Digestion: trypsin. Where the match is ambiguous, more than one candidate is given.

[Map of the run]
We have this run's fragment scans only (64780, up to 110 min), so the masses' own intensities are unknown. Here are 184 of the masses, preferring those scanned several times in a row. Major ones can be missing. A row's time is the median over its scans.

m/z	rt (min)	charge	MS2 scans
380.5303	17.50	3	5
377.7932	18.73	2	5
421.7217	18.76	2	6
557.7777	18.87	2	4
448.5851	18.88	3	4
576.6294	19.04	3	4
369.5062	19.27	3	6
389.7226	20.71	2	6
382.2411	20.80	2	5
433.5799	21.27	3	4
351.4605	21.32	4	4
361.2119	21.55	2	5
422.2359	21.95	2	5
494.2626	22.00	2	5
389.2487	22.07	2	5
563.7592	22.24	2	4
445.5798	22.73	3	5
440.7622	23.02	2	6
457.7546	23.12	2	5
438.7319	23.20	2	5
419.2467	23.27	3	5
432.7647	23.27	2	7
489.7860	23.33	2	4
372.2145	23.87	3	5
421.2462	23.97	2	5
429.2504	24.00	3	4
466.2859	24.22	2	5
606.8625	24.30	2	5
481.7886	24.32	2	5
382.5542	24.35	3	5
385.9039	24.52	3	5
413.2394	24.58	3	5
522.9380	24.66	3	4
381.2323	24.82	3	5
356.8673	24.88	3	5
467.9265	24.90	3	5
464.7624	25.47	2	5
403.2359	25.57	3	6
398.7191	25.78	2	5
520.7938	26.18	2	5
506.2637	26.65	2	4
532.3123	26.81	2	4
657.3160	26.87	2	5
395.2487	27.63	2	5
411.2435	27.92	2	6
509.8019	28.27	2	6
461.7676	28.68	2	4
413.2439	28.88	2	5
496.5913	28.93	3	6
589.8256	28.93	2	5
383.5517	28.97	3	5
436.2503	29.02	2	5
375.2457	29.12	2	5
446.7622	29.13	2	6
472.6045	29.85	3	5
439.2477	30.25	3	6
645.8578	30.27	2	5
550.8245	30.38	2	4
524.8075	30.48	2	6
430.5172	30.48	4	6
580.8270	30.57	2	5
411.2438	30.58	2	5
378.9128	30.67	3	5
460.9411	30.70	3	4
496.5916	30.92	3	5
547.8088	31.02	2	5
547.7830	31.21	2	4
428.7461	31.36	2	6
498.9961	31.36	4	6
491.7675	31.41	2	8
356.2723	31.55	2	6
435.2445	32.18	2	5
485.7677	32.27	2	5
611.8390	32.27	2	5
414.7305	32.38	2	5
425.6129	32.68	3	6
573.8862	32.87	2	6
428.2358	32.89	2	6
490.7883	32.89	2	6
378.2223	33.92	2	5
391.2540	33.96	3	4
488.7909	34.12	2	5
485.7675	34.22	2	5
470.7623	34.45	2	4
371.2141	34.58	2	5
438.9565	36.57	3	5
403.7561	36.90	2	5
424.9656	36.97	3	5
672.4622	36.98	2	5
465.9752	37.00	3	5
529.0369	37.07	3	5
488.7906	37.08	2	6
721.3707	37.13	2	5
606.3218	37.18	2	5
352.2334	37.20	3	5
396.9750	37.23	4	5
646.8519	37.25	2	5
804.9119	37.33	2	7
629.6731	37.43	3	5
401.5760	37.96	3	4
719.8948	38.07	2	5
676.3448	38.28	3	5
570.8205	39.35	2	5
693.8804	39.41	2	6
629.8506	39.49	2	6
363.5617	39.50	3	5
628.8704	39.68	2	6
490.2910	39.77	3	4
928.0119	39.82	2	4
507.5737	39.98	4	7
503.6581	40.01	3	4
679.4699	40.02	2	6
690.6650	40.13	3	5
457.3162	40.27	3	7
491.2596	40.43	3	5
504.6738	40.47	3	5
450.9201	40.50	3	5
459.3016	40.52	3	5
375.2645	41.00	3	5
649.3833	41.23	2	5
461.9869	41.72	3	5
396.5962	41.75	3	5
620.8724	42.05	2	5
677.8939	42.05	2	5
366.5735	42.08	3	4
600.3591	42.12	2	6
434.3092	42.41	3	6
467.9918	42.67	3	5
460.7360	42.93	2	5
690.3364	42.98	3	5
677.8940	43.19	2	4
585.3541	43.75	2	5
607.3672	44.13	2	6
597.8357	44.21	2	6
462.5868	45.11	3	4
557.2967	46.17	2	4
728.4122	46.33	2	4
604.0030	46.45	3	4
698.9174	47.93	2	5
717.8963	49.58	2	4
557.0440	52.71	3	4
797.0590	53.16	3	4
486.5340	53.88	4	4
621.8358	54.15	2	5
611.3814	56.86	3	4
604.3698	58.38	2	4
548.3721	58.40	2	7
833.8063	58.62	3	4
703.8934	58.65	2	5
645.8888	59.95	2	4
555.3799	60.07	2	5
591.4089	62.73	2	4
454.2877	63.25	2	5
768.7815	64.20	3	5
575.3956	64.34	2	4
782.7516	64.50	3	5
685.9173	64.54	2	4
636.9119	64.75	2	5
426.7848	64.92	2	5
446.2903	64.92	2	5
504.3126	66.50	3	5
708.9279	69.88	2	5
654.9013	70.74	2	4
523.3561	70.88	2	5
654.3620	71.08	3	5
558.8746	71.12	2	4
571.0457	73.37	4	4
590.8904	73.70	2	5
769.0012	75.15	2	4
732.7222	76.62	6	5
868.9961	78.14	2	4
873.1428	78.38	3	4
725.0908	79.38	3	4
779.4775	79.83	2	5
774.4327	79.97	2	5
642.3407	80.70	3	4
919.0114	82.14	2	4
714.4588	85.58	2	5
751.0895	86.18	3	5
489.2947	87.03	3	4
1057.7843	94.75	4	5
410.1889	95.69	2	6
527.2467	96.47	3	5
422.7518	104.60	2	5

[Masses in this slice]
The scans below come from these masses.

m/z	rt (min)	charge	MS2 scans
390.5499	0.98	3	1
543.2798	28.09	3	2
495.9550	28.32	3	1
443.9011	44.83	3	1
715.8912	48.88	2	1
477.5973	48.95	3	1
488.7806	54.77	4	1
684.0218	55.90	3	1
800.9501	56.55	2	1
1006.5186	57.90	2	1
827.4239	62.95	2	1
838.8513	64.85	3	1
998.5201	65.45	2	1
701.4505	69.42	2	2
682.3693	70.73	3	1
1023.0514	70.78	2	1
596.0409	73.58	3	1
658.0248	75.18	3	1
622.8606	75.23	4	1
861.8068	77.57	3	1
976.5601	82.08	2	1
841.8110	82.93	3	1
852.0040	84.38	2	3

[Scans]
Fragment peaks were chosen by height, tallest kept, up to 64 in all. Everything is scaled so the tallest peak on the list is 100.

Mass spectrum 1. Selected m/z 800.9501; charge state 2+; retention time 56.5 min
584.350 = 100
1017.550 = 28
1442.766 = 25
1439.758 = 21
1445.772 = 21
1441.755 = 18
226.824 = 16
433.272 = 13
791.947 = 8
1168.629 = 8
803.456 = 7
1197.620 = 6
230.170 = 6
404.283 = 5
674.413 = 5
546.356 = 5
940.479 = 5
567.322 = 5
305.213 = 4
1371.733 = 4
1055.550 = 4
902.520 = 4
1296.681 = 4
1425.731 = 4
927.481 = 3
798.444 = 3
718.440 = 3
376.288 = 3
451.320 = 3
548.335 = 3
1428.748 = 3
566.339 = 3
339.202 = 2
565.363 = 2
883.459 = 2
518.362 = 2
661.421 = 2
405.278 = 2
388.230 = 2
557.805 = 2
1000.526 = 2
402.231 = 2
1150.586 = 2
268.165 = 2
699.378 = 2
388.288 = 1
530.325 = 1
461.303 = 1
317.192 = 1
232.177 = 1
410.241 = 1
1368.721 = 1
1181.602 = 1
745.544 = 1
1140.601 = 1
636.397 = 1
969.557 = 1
Best candidate: [TMTpro]-QLQEVDPVAAAR
Conf.: 0.99
Assigned peaks:
584.350,y_6
1017.550,b_6
433.272,b_1
791.947,prec-H2O++
1168.629,y_11
803.456,b_4
674.413,b_3
546.356,b_2
567.322,y_6-NH3
305.213,whole tag
1055.550,y_10
902.520,b_5
927.481,y_9
798.444,y_8
339.202,int. PVAA
518.362,a_2
405.278,a_1
388.230,y_4
1000.526,b_6-NH3
268.165,int. PVA
699.378,y_7
317.192,y_3
410.241,int. PVAAA

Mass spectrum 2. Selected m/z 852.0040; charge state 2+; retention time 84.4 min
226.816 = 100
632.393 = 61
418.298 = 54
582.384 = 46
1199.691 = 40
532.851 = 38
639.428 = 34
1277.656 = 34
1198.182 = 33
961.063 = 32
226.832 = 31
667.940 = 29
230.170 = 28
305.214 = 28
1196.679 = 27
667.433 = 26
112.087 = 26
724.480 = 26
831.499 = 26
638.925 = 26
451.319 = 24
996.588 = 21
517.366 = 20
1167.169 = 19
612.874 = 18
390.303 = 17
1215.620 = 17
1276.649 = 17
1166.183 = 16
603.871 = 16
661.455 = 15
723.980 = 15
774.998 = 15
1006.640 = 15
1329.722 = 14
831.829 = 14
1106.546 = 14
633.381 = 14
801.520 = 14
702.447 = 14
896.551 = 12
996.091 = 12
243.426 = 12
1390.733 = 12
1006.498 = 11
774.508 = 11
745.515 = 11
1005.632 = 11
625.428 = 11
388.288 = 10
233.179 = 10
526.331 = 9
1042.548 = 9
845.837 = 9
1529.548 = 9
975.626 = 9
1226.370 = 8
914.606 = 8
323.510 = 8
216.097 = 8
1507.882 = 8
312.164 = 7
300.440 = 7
Best candidate: unassigned

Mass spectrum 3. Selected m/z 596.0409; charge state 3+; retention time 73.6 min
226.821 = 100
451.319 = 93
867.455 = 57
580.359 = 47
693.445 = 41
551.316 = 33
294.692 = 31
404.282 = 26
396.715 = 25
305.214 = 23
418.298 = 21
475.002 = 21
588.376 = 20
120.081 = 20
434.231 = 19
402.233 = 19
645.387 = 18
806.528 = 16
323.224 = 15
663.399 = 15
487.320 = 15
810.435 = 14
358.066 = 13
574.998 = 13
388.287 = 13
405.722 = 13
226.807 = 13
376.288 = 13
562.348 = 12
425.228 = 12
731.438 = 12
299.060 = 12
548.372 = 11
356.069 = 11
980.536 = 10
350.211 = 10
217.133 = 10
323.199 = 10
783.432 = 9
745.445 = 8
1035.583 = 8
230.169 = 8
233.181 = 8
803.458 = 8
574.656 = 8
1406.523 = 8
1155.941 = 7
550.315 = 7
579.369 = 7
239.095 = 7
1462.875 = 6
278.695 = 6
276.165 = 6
Best candidate: unassigned

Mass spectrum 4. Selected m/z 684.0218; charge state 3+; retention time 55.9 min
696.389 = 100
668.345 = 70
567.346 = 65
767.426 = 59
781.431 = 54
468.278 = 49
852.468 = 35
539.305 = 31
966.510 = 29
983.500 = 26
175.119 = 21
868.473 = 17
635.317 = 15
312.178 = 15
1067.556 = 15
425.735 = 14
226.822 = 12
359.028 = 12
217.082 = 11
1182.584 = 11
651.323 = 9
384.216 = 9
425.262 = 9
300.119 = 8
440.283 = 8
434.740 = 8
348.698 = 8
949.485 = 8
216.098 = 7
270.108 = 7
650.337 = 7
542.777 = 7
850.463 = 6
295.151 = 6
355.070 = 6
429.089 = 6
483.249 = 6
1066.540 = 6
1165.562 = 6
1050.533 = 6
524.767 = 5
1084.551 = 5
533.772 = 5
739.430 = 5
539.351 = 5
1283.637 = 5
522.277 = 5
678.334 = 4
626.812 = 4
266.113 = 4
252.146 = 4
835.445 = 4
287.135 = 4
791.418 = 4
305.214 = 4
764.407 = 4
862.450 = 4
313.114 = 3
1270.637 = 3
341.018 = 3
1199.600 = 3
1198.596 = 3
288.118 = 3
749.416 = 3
Best candidate: [TMTpro]-YVEATDTNAIENLHR
Conf.: 0.99
Assigned peaks:
696.389,b_3
668.345,y_5
567.346,b_2
767.426,b_4
781.431,y_6
468.278,b_1
852.468,y_7
539.305,y_4
966.510,y_8
983.500,b_6
175.119,y_1
868.473,b_5
312.178,y_2
1067.556,y_9
217.082,int. TD
1182.584,y_10
651.323,y_5-NH3
425.262,y_3
440.283,a_1
949.485,y_8-NH3
216.098,int. TN
270.108,int. ATD-H2O
650.337,y_5-H2O
850.463,b_5-H2O
295.151,y_2-NH3
1066.540,b_7-H2O
1165.562,y_10-NH3
1050.533,y_9-NH3
1084.551,b_7
739.430,a_4
539.351,a_2
1283.637,y_11
522.277,y_4-NH3
835.445,y_7-NH3
287.135,int. TNA
305.214,whole tag
764.407,y_6-NH3
1199.600,b_8 M+1
1198.596,b_8
288.118,int. ATD
749.416,b_4-H2O

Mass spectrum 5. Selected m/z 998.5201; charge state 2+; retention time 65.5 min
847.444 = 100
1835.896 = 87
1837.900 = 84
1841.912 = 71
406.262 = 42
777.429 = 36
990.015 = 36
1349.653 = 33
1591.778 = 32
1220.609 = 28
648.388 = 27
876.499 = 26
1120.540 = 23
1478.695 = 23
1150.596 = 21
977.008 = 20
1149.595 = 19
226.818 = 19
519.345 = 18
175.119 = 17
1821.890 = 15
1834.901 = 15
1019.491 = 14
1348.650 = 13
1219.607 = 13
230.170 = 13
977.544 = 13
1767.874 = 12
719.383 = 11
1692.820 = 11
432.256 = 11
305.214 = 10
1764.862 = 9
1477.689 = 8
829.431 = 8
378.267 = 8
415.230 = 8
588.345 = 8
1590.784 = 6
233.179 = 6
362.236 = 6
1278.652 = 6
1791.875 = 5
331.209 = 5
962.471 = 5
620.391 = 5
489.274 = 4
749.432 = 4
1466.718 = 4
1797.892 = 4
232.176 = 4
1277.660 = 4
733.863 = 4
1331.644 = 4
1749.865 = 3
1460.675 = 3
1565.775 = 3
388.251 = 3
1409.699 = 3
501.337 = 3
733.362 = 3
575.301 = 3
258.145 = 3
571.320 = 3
Best candidate: [TMTpro]-TLEEVTGDQMGVTGVR
Conf.: 0.99
Assigned peaks:
847.444,y_8
406.262,b_1
777.429,b_4
990.015,prec-NH3++
648.388,b_3
876.499,b_5
1120.540,y_11
1150.596,b_8 M+1
1149.595,b_8
519.345,b_2
175.119,y_1
1019.491,y_10
1348.650,y_13
1219.607,y_12
977.544,b_6
719.383,y_7
432.256,y_4
305.214,whole tag
1477.689,y_14
829.431,y_8-H2O
378.267,a_1
415.230,y_4-NH3
588.345,y_6
1590.784,y_15
1278.652,b_9 M+1
331.209,y_3
962.471,y_9
620.391,a_3
749.432,a_4
1277.660,b_9
1460.675,y_14-NH3
501.337,b_2-H2O
258.145,int. VTG
571.320,y_6-NH3

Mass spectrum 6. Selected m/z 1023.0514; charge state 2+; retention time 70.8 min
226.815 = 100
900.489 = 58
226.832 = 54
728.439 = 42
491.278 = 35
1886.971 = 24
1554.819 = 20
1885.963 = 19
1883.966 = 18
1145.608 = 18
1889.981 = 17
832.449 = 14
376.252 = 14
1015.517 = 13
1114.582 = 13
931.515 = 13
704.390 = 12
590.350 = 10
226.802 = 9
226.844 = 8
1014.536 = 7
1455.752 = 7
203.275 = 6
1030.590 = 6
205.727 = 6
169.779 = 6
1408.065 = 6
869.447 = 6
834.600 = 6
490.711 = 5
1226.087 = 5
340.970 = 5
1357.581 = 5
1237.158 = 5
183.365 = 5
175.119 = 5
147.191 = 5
Best candidate: [TMTpro]-ADVNQVVDGDALQLAGR
Conf.: 0.99
Assigned peaks:
900.489,y_9
728.439,y_7
491.278,b_2
1554.819,y_15
1145.608,b_8
832.449,b_5
376.252,b_1
1015.517,y_10
1114.582,y_11
931.515,b_6
704.390,b_4
590.350,b_3
1014.536,prec-NH3++
1455.752,y_14
1030.590,b_7
175.119,y_1

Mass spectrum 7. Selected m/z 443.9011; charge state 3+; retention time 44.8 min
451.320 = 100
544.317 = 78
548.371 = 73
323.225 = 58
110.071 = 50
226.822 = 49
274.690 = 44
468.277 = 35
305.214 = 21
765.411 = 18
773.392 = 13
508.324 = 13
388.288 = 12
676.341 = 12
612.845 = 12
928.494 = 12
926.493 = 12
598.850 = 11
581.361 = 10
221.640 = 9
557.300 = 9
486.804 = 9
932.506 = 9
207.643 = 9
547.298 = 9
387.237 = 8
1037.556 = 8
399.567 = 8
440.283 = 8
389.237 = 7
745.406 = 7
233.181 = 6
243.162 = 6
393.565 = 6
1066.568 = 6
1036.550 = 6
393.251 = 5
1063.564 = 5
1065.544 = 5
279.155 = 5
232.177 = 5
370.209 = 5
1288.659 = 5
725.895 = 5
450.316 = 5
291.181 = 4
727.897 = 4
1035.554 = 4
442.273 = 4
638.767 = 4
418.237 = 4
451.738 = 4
Best candidate: [TMTpro]-HDPESWVR
Conf.: 0.90
Assigned peaks:
110.071,imm H
305.214,whole tag
773.392,y_6
676.341,y_5
221.640,b_1++
557.300,b_2
547.298,y_4
279.155,b_2++
442.273,b_1

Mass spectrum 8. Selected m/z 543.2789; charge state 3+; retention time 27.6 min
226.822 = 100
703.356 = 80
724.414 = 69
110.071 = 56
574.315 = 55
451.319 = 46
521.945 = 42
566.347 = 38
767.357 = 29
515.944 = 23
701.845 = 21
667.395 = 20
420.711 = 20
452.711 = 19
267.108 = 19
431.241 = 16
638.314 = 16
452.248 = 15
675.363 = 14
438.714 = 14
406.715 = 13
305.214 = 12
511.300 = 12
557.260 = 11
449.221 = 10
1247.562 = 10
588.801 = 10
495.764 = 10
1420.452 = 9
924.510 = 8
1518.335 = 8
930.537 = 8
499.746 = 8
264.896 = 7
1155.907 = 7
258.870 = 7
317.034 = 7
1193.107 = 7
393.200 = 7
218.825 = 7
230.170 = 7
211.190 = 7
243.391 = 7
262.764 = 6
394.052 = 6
Best candidate: [TMTpro]-M[Oxidation]ADEHGTDK[TMTpro]
Conf.: 0.99
Assigned peaks:
703.356,b_4-CH4SO
724.414,y_4
110.071,imm H
574.315,b_3-CH4SO
451.319,y_1
521.945,prec-CH4SO+++
566.347,y_2
767.357,b_4
667.395,y_3
452.711,b_5++
431.241,y_5++
638.314,b_3
452.248,b_1
305.214,whole tag
495.764,y_6++

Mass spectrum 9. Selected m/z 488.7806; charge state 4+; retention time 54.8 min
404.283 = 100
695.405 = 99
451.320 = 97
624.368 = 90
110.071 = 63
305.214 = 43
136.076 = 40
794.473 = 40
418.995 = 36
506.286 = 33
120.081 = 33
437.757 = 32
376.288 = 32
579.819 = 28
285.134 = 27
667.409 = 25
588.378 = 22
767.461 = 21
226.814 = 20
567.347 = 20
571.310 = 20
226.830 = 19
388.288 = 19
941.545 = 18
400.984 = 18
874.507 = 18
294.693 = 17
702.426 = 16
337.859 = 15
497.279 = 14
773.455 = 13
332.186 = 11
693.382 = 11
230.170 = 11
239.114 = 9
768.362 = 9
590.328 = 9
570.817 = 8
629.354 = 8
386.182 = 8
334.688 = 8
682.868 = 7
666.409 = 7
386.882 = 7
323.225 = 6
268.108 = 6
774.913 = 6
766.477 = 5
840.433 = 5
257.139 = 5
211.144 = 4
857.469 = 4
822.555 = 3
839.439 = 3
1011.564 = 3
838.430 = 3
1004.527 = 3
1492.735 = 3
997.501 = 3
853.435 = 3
Best candidate: [TMTpro]-VYGAVFHTANHK[TMTpro]
Conf.: 0.99
Assigned peaks:
404.283,b_1
695.405,b_4
451.320,y_1
624.368,b_3
110.071,imm H
305.214,whole tag
136.076,imm Y
794.473,b_5
506.286,y_6++
120.081,imm F
437.757,y_5++
376.288,a_1
579.819,y_7++
285.134,int. FH
667.409,a_4
588.378,y_2
567.347,b_2
571.310,y_7-NH3++
941.545,b_6
874.507,y_5
294.693,y_2++
702.426,y_3
337.859,y_6+++
497.279,y_6-H2O++
773.455,y_4
693.382,y_10++
239.114,int. HT
590.328,b_8++
570.817,y_7-H2O++
629.354,y_8++
386.182,int. FHT
682.868,b_10++
386.882,y_7+++
774.913,y_11++
766.477,a_5
257.139,int. FH-CO
1011.564,y_6

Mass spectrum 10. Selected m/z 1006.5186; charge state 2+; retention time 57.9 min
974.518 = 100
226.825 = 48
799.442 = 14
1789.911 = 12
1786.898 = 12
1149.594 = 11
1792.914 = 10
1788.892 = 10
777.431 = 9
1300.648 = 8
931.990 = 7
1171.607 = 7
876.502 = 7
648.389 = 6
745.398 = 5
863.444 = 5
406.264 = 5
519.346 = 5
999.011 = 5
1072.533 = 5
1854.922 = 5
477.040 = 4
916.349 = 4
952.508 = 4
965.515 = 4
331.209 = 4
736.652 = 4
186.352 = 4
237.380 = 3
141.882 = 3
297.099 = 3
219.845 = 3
Relative to scan 5, this peptide measures about 16.00 Da heavier. Shared peaks include that scan's b_1, b_2, b_3, b_4, b_5, b_8 and y_3. Shifted by that mass: that scan's y_8 to 863.444.
Best candidate: [TMTpro]-TLEEVTGDQM[Oxidation]GVTGVR
Conf.: 0.90
Assigned peaks:
974.518,prec-CH4SO++
799.442,y_8-CH4SO
1149.594,b_8
777.431,b_4
1300.648,y_13-CH4SO
1171.607,y_12-CH4SO
876.502,b_5
648.389,b_3
863.444,y_8
406.264,b_1
519.346,b_2
1072.533,y_11-CH4SO
331.209,y_3

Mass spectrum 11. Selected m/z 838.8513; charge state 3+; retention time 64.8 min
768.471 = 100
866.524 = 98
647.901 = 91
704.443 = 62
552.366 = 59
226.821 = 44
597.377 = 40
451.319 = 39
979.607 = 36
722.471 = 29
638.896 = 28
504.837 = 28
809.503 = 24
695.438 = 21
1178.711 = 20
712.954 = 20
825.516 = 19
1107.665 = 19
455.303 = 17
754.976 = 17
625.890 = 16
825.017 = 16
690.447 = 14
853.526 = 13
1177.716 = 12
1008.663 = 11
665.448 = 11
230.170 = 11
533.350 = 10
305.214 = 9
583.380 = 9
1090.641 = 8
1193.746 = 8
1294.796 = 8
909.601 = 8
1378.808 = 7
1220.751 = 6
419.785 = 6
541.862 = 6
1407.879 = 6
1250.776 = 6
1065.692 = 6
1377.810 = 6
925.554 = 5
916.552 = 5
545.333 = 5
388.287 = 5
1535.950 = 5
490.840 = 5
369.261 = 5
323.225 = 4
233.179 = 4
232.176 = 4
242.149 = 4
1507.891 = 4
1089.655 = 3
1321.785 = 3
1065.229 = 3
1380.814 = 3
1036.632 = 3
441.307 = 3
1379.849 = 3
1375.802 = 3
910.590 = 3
Best candidate: [TMTpro]-K[TMTpro]TAVGQTIQIGSGITK[TMTpro]
Conf.: 0.99
Assigned peaks:
768.471,b_9++
866.524,y_6
647.901,b_7++
704.443,b_8++
552.366,y_2
597.377,b_6++
451.319,y_1
979.607,y_7
722.471,y_4
638.896,b_7-H2O++
504.837,b_4++
809.503,y_5
695.438,b_8-H2O++
825.516,b_10++ M+1
1107.665,y_8
455.303,b_3++
825.017,b_10++
853.526,b_11++
1008.663,b_4
665.448,y_3
533.350,b_5++
305.214,whole tag
1090.641,y_8-NH3
1193.746,b_6
1294.796,b_7
909.601,b_3
1220.751,y_9
419.785,b_2++
1407.879,b_8
1065.692,b_5
925.554,b_13++
916.552,b_13-H2O++
545.333,y_8-H2O++
369.261,b_1++
242.149,int. IQ
1089.655,y_8-H2O

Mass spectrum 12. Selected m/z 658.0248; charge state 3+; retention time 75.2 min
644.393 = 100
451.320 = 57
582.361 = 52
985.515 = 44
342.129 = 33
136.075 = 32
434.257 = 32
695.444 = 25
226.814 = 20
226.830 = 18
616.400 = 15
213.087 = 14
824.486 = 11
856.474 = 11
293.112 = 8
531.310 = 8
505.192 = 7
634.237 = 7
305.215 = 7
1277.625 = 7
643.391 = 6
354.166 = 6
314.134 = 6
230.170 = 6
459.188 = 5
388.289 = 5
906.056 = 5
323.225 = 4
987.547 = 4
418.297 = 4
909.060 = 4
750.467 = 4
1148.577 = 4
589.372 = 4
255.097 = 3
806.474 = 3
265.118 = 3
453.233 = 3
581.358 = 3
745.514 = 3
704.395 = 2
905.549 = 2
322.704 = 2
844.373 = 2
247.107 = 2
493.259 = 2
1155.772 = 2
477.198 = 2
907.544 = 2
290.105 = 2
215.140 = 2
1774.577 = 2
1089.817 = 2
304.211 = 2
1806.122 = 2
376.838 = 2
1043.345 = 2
Best candidate: [TMTpro]-EPLPDEYELMK[TMTpro]
Conf.: 0.99
Assigned peaks:
644.393,b_3
451.320,y_1
582.361,y_2
985.515,b_6
342.129,int. PDE
136.075,imm Y
434.257,b_1
695.444,y_3
616.400,a_3
213.087,int. PD
824.486,y_4
856.474,b_5
293.112,int. EY
531.310,b_2
505.192,int. PDEY
634.237,int. PDEYE
305.215,whole tag
1277.625,b_8
987.547,y_5
1148.577,b_7
806.474,y_4-H2O
265.118,int. EY-CO

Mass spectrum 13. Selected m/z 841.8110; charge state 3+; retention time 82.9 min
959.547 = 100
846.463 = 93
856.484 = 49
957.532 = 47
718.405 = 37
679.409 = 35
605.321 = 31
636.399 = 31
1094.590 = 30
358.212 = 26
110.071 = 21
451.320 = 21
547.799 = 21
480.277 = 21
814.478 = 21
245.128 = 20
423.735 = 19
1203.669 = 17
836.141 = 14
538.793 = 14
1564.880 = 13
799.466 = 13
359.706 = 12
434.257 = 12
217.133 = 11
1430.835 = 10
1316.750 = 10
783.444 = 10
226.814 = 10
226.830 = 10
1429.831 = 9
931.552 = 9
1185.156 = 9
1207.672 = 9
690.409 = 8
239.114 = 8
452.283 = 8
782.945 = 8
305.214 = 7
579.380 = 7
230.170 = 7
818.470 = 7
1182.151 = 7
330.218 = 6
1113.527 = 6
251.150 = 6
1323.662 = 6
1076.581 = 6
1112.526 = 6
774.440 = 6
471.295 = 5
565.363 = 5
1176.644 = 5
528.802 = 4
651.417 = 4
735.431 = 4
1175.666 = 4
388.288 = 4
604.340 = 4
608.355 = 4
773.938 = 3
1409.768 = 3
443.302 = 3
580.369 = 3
Best candidate: [TMTpro]-ENGLQIPFIIHTGYGQK[TMTpro]
Conf.: 0.99
Assigned peaks:
959.547,b_6
846.463,b_5
856.484,y_5
957.532,y_6
718.405,b_4
605.321,b_3
636.399,y_3
1094.590,y_7
358.212,int. IPF
110.071,imm H
451.320,y_1
547.799,y_7++
245.128,int. PF
1203.669,b_8
836.141,prec-NH3+++
538.793,y_7-H2O++
1564.880,y_11
799.466,y_4
434.257,b_1
217.133,int. PF-CO
1430.835,b_10 M+1
1316.750,b_9
783.444,y_11++ M+1
1429.831,b_10
931.552,a_6
1207.672,y_8
690.409,a_4
239.114,int. HT
452.283,int. LQIP
782.945,y_11++
305.214,whole tag
579.380,y_2
818.470,a_5
251.150,int. IH
1076.581,y_7-H2O
774.440,y_11-H2O++ M+1
471.295,int. IPFI
1175.666,a_8
604.340,y_8++
608.355,int. PFIIH
773.938,y_11-H2O++

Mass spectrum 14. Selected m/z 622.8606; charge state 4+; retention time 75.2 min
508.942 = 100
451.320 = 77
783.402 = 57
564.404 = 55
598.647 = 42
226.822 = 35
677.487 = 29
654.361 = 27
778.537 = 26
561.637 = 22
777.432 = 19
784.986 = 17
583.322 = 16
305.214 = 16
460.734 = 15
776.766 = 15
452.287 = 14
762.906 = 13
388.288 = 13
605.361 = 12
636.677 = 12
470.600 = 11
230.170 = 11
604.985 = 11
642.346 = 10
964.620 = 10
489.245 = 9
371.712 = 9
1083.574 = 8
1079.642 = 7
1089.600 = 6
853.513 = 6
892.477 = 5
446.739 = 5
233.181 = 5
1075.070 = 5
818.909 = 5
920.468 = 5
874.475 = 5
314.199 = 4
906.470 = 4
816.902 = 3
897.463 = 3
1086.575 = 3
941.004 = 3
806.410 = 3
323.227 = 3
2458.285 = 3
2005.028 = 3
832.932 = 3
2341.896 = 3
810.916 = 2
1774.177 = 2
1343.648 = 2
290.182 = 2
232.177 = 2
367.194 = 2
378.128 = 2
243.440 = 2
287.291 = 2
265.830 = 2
Best candidate: [TMTpro]-FMAEHGK[TMTpro]DWTLLK[TMTpro]
Conf.: 0.99
Assigned peaks:
508.942,b_8+++
451.320,y_1
783.402,b_4
564.404,y_2
677.487,y_3
654.361,b_3
778.537,y_4
784.986,y_8++
583.322,b_2
305.214,whole tag
460.734,b_5++
452.287,b_1
762.906,b_8++
605.361,int. GK[TMTpro]D
470.600,b_7+++
642.346,b_11+++
964.620,y_5
489.245,b_6++
1079.642,y_6
853.513,y_9++
920.468,b_5
906.470,b_10++
897.463,b_10-H2O++

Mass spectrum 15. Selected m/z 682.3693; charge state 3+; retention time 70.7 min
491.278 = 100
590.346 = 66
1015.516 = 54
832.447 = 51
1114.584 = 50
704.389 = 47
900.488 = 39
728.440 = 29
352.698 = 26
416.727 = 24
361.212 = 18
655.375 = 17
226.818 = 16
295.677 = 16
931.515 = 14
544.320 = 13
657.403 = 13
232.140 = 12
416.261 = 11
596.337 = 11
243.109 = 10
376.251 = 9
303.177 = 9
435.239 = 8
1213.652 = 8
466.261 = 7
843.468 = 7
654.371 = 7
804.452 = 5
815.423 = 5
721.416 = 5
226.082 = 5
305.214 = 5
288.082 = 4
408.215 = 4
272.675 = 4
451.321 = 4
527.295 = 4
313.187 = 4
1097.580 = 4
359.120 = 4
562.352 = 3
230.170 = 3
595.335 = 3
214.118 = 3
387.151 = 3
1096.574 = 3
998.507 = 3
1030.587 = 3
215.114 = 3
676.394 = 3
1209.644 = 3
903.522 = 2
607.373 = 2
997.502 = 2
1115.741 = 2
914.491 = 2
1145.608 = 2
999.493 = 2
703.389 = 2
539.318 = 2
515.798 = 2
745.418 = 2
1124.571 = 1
The same neutral mass as scan 6, at another charge and at about the same time. The peaks in common include that scan's b_5, b_6, b_7, b_8, y_7, y_9, y_10 and y_11.
Best candidate: [TMTpro]-ADVNQVVDGDALQLAGR
Conf.: 0.99
Assigned peaks:
491.278,b_2
590.346,b_3
1015.516,y_10
832.447,b_5
1114.584,y_11
704.389,b_4
900.488,y_9
728.440,y_7
931.515,b_6
544.320,y_5
657.403,y_6
232.140,y_2
416.261,y_4
243.109,int. NQ
376.251,b_1
303.177,y_3
1213.652,y_12
843.468,y_8
804.452,a_5
815.423,b_5-NH3
305.214,whole tag
288.082,int. DGD
527.295,y_5-NH3
313.187,int. ALQ
1097.580,y_11-H2O M+1
359.120,int. DGDA
562.352,a_3
214.118,int. VN
387.151,int. VDGD
1096.574,y_11-H2O
1030.587,b_7
215.114,y_2-NH3
676.394,a_4
903.522,a_6
997.502,y_10-H2O
914.491,b_6-NH3
1145.608,b_8

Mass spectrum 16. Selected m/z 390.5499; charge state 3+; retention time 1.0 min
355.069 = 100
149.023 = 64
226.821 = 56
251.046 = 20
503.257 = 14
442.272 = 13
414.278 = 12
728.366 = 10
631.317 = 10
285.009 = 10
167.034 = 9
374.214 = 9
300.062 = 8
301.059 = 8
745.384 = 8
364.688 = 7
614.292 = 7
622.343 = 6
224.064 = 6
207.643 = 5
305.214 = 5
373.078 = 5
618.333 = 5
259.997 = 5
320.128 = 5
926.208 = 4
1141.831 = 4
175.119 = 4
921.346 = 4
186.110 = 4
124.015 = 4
Best candidate: [TMTpro]-HPQEGAAR
Conf.: 0.99
Assigned peaks:
503.257,y_5
442.272,b_1
414.278,a_1
728.366,y_7
631.317,y_6
374.214,y_4
364.688,y_7++
614.292,y_6-NH3
305.214,whole tag
175.119,y_1

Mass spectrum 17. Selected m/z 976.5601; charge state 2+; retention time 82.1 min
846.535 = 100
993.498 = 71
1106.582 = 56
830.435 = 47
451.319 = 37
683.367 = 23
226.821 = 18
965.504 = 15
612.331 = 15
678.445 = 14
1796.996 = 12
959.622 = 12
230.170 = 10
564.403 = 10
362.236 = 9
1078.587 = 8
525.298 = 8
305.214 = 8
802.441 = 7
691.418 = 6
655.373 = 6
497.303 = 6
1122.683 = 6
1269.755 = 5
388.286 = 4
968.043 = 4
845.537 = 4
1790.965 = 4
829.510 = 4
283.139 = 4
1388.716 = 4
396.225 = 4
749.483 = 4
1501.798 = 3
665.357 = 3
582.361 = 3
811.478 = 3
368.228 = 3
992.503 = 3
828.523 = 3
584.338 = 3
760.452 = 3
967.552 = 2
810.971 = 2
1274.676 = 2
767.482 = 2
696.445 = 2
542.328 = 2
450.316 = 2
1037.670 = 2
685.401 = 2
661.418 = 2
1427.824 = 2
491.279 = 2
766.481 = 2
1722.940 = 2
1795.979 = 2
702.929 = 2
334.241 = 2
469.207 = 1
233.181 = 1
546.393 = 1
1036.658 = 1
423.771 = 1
Best candidate: [TMTpro]-GYSAFYIPANIK[TMTpro]
Conf.: 0.99
Assigned peaks:
846.535,y_5
993.498,b_6
1106.582,b_7
830.435,b_5
451.319,y_1
683.367,b_4
965.504,a_6
612.331,b_3
678.445,y_3
959.622,y_6
564.403,y_2
362.236,b_1
1078.587,a_7
525.298,b_2
305.214,whole tag
802.441,a_5
655.373,a_4
497.303,a_2
1122.683,y_7
1269.755,y_8
968.043,prec-NH3++
829.510,y_5-NH3
283.139,int. PAN
1388.716,b_10
396.225,int. IPAN
749.483,y_4
1501.798,b_11
665.357,b_4-H2O
584.338,a_3
967.552,prec-H2O++
1274.676,b_9
661.418,y_3-NH3
1427.824,y_10
334.241,a_1
469.207,int. YSAF
546.393,y_2-H2O

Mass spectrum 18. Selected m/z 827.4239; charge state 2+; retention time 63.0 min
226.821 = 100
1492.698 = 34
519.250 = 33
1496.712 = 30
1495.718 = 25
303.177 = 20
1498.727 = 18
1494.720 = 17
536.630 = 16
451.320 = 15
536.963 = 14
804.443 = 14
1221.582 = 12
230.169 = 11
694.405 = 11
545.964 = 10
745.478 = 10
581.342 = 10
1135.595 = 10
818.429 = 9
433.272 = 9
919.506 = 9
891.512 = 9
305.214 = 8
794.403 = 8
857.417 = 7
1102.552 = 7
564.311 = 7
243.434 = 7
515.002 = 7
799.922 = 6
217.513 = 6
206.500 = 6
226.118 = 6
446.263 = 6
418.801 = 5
Best candidate: [TMTpro]-QMTELLDSEQR
Conf.: 0.99
Assigned peaks:
519.250,y_4
303.177,y_2
1221.582,y_10
1135.595,b_7
433.272,b_1
305.214,whole tag
794.403,b_4
564.311,b_2

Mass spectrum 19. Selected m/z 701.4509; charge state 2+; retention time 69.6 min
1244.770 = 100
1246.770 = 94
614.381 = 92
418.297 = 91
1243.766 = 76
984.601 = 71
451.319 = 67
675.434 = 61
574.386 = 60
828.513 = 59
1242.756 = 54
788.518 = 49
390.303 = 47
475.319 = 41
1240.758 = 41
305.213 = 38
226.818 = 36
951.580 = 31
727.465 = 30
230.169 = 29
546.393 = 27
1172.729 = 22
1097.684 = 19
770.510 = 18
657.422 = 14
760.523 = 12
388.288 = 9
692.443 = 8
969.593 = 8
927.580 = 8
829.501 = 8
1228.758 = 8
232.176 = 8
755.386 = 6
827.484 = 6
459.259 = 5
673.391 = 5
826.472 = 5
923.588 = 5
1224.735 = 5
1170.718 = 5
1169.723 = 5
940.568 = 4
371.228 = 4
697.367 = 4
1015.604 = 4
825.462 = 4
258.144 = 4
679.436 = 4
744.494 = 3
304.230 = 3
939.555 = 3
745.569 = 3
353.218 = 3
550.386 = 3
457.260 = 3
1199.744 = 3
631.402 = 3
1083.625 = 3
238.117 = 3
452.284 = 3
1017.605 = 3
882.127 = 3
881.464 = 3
Best candidate: [TMTpro]-IGVTIYK[TMTpro]
Conf.: 0.99
Assigned peaks:
614.381,y_2
418.297,b_1
984.601,y_6
451.319,y_1
675.434,b_4
574.386,b_3
828.513,y_4
788.518,b_5
390.303,a_1
475.319,b_2
305.213,whole tag
951.580,b_6
727.465,y_3
546.393,a_3
770.510,b_5-H2O
657.422,b_4-H2O
760.523,a_5
692.443,prec-H2O++
927.580,y_5
923.588,a_6
371.228,int. GVTI
258.144,int. GVT

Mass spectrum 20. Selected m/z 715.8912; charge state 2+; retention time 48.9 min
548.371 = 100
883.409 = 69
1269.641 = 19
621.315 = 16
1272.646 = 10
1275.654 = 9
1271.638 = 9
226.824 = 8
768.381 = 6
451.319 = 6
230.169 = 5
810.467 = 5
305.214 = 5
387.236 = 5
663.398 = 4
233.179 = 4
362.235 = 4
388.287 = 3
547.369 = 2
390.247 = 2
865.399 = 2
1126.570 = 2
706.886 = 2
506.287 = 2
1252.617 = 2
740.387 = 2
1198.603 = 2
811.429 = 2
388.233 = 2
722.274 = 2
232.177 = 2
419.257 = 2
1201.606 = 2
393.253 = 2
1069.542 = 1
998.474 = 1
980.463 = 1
Best candidate: [TMTpro]-GGSDFDPK[TMTpro]
Conf.: 0.99
Assigned peaks:
548.371,y_2
883.409,b_6
621.315,b_4
768.381,b_5
451.319,y_1
810.467,y_4
305.214,whole tag
663.398,y_3
362.235,b_1
865.399,b_6-H2O
706.886,prec-H2O++
506.287,b_3
740.387,a_5
419.257,b_2
1069.542,y_7
980.463,b_7

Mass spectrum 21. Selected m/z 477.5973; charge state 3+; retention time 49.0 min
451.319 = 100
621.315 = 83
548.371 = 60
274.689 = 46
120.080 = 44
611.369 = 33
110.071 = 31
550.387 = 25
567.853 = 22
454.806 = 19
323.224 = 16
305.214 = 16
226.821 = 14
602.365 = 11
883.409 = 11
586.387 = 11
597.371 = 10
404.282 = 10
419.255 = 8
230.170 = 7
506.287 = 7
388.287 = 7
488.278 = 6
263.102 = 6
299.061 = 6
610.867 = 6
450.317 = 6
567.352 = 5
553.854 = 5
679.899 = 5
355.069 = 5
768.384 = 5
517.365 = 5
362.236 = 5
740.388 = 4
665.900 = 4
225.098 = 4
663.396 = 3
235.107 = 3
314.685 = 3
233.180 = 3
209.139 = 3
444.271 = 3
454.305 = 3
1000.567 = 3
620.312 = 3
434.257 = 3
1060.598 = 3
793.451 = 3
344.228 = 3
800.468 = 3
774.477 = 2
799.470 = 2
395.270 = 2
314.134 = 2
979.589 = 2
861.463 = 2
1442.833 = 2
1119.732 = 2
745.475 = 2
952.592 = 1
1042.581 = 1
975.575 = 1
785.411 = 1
The same neutral mass as scan 20, in a different charge state and at about the same time. Shared peaks include scan 20's b_2, b_3, b_4, b_5, b_6, y_1, y_2 and y_3.
Best candidate: [TMTpro]-GGSDFDPK[TMTpro]
Conf.: 0.99
Assigned peaks:
451.319,y_1
621.315,b_4
548.371,y_2
274.689,y_2++
120.080,imm F
305.214,whole tag
883.409,b_6
419.255,b_2
506.287,b_3
488.278,b_3-H2O
263.102,int. DF
768.384,b_5
362.236,b_1
740.388,a_5
663.396,y_3
235.107,int. DF-CO

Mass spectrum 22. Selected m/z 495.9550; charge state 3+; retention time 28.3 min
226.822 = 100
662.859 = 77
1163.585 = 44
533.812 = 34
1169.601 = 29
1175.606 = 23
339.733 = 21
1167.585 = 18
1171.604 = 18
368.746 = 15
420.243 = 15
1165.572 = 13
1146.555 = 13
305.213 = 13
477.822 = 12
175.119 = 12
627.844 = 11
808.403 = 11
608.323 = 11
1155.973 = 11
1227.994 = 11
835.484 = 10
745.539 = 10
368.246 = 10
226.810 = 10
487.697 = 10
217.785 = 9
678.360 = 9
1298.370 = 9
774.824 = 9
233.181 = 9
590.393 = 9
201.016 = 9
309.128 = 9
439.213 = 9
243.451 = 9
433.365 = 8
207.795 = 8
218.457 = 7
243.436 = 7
Best candidate: [TMTpro]-DTSAEAK[TMTpro]R
Conf.: 0.50
Assigned peaks:
533.812,y_7++
339.733,y_3++
420.243,b_1
305.213,whole tag
175.119,y_1
808.403,b_5
608.323,b_3
590.393,y_2-NH3

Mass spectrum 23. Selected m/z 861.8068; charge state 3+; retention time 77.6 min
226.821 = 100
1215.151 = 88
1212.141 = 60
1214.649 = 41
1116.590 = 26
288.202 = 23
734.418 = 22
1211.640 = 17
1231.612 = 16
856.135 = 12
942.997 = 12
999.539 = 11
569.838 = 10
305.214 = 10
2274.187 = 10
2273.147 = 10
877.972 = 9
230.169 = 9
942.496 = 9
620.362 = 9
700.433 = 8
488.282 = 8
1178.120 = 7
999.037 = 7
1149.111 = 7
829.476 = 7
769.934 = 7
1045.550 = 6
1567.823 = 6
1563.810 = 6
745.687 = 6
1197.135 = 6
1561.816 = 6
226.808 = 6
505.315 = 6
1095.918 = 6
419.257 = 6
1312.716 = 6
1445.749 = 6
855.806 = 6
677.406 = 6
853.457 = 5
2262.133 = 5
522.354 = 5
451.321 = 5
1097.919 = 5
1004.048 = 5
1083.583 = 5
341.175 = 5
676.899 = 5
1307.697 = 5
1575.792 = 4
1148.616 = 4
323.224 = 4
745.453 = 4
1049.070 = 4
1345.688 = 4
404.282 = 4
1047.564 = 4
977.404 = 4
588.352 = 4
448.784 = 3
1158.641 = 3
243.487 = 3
Best candidate: [TMTpro]-NASK[TMTpro]ETIDASEELVAEIR
Conf.: 0.99
Assigned peaks:
1116.590,y_10
288.202,y_2
734.418,b_8++
1231.612,y_11
856.135,prec-NH3+++
942.997,b_12++ M+1
999.539,b_13++ M+1
569.838,b_5++
305.214,whole tag
877.972,b_11++
942.496,b_12++
620.362,b_6++
700.433,y_6
488.282,y_4
999.037,b_13++
1149.111,b_16++ M+1
829.476,y_7
769.934,b_9++
1045.550,y_9
505.315,b_4++
419.257,b_1
1445.749,y_13
855.806,prec-H2O+++
677.406,b_7++ M+1
1004.048,y_15++
676.899,b_7++
1148.616,b_16++
1047.564,y_16++

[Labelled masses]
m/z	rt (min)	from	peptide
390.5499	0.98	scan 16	[TMTpro]-HPQEGAAR
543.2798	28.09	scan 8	[TMTpro]-M[Oxidation]ADEHGTDK[TMTpro]
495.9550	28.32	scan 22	[TMTpro]-DTSAEAK[TMTpro]R (only a guess)
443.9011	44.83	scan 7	[TMTpro]-HDPESWVR
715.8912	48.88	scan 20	[TMTpro]-GGSDFDPK[TMTpro]
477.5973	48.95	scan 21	[TMTpro]-GGSDFDPK[TMTpro]
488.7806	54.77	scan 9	[TMTpro]-VYGAVFHTANHK[TMTpro]
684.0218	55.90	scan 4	[TMTpro]-YVEATDTNAIENLHR
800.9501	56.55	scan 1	[TMTpro]-QLQEVDPVAAAR
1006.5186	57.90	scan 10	[TMTpro]-TLEEVTGDQM[Oxidation]GVTGVR
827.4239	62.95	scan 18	[TMTpro]-QMTELLDSEQR
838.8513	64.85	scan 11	[TMTpro]-K[TMTpro]TAVGQTIQIGSGITK[TMTpro]
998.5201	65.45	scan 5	[TMTpro]-TLEEVTGDQMGVTGVR
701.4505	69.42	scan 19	[TMTpro]-IGVTIYK[TMTpro]
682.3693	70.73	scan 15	[TMTpro]-ADVNQVVDGDALQLAGR
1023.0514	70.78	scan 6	[TMTpro]-ADVNQVVDGDALQLAGR
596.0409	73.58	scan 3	no label
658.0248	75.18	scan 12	[TMTpro]-EPLPDEYELMK[TMTpro]
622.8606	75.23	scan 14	[TMTpro]-FMAEHGK[TMTpro]DWTLLK[TMTpro]
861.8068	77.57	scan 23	[TMTpro]-NASK[TMTpro]ETIDASEELVAEIR
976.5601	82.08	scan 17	[TMTpro]-GYSAFYIPANIK[TMTpro]
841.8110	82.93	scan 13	[TMTpro]-ENGLQIPFIIHTGYGQK[TMTpro]
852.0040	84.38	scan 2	no label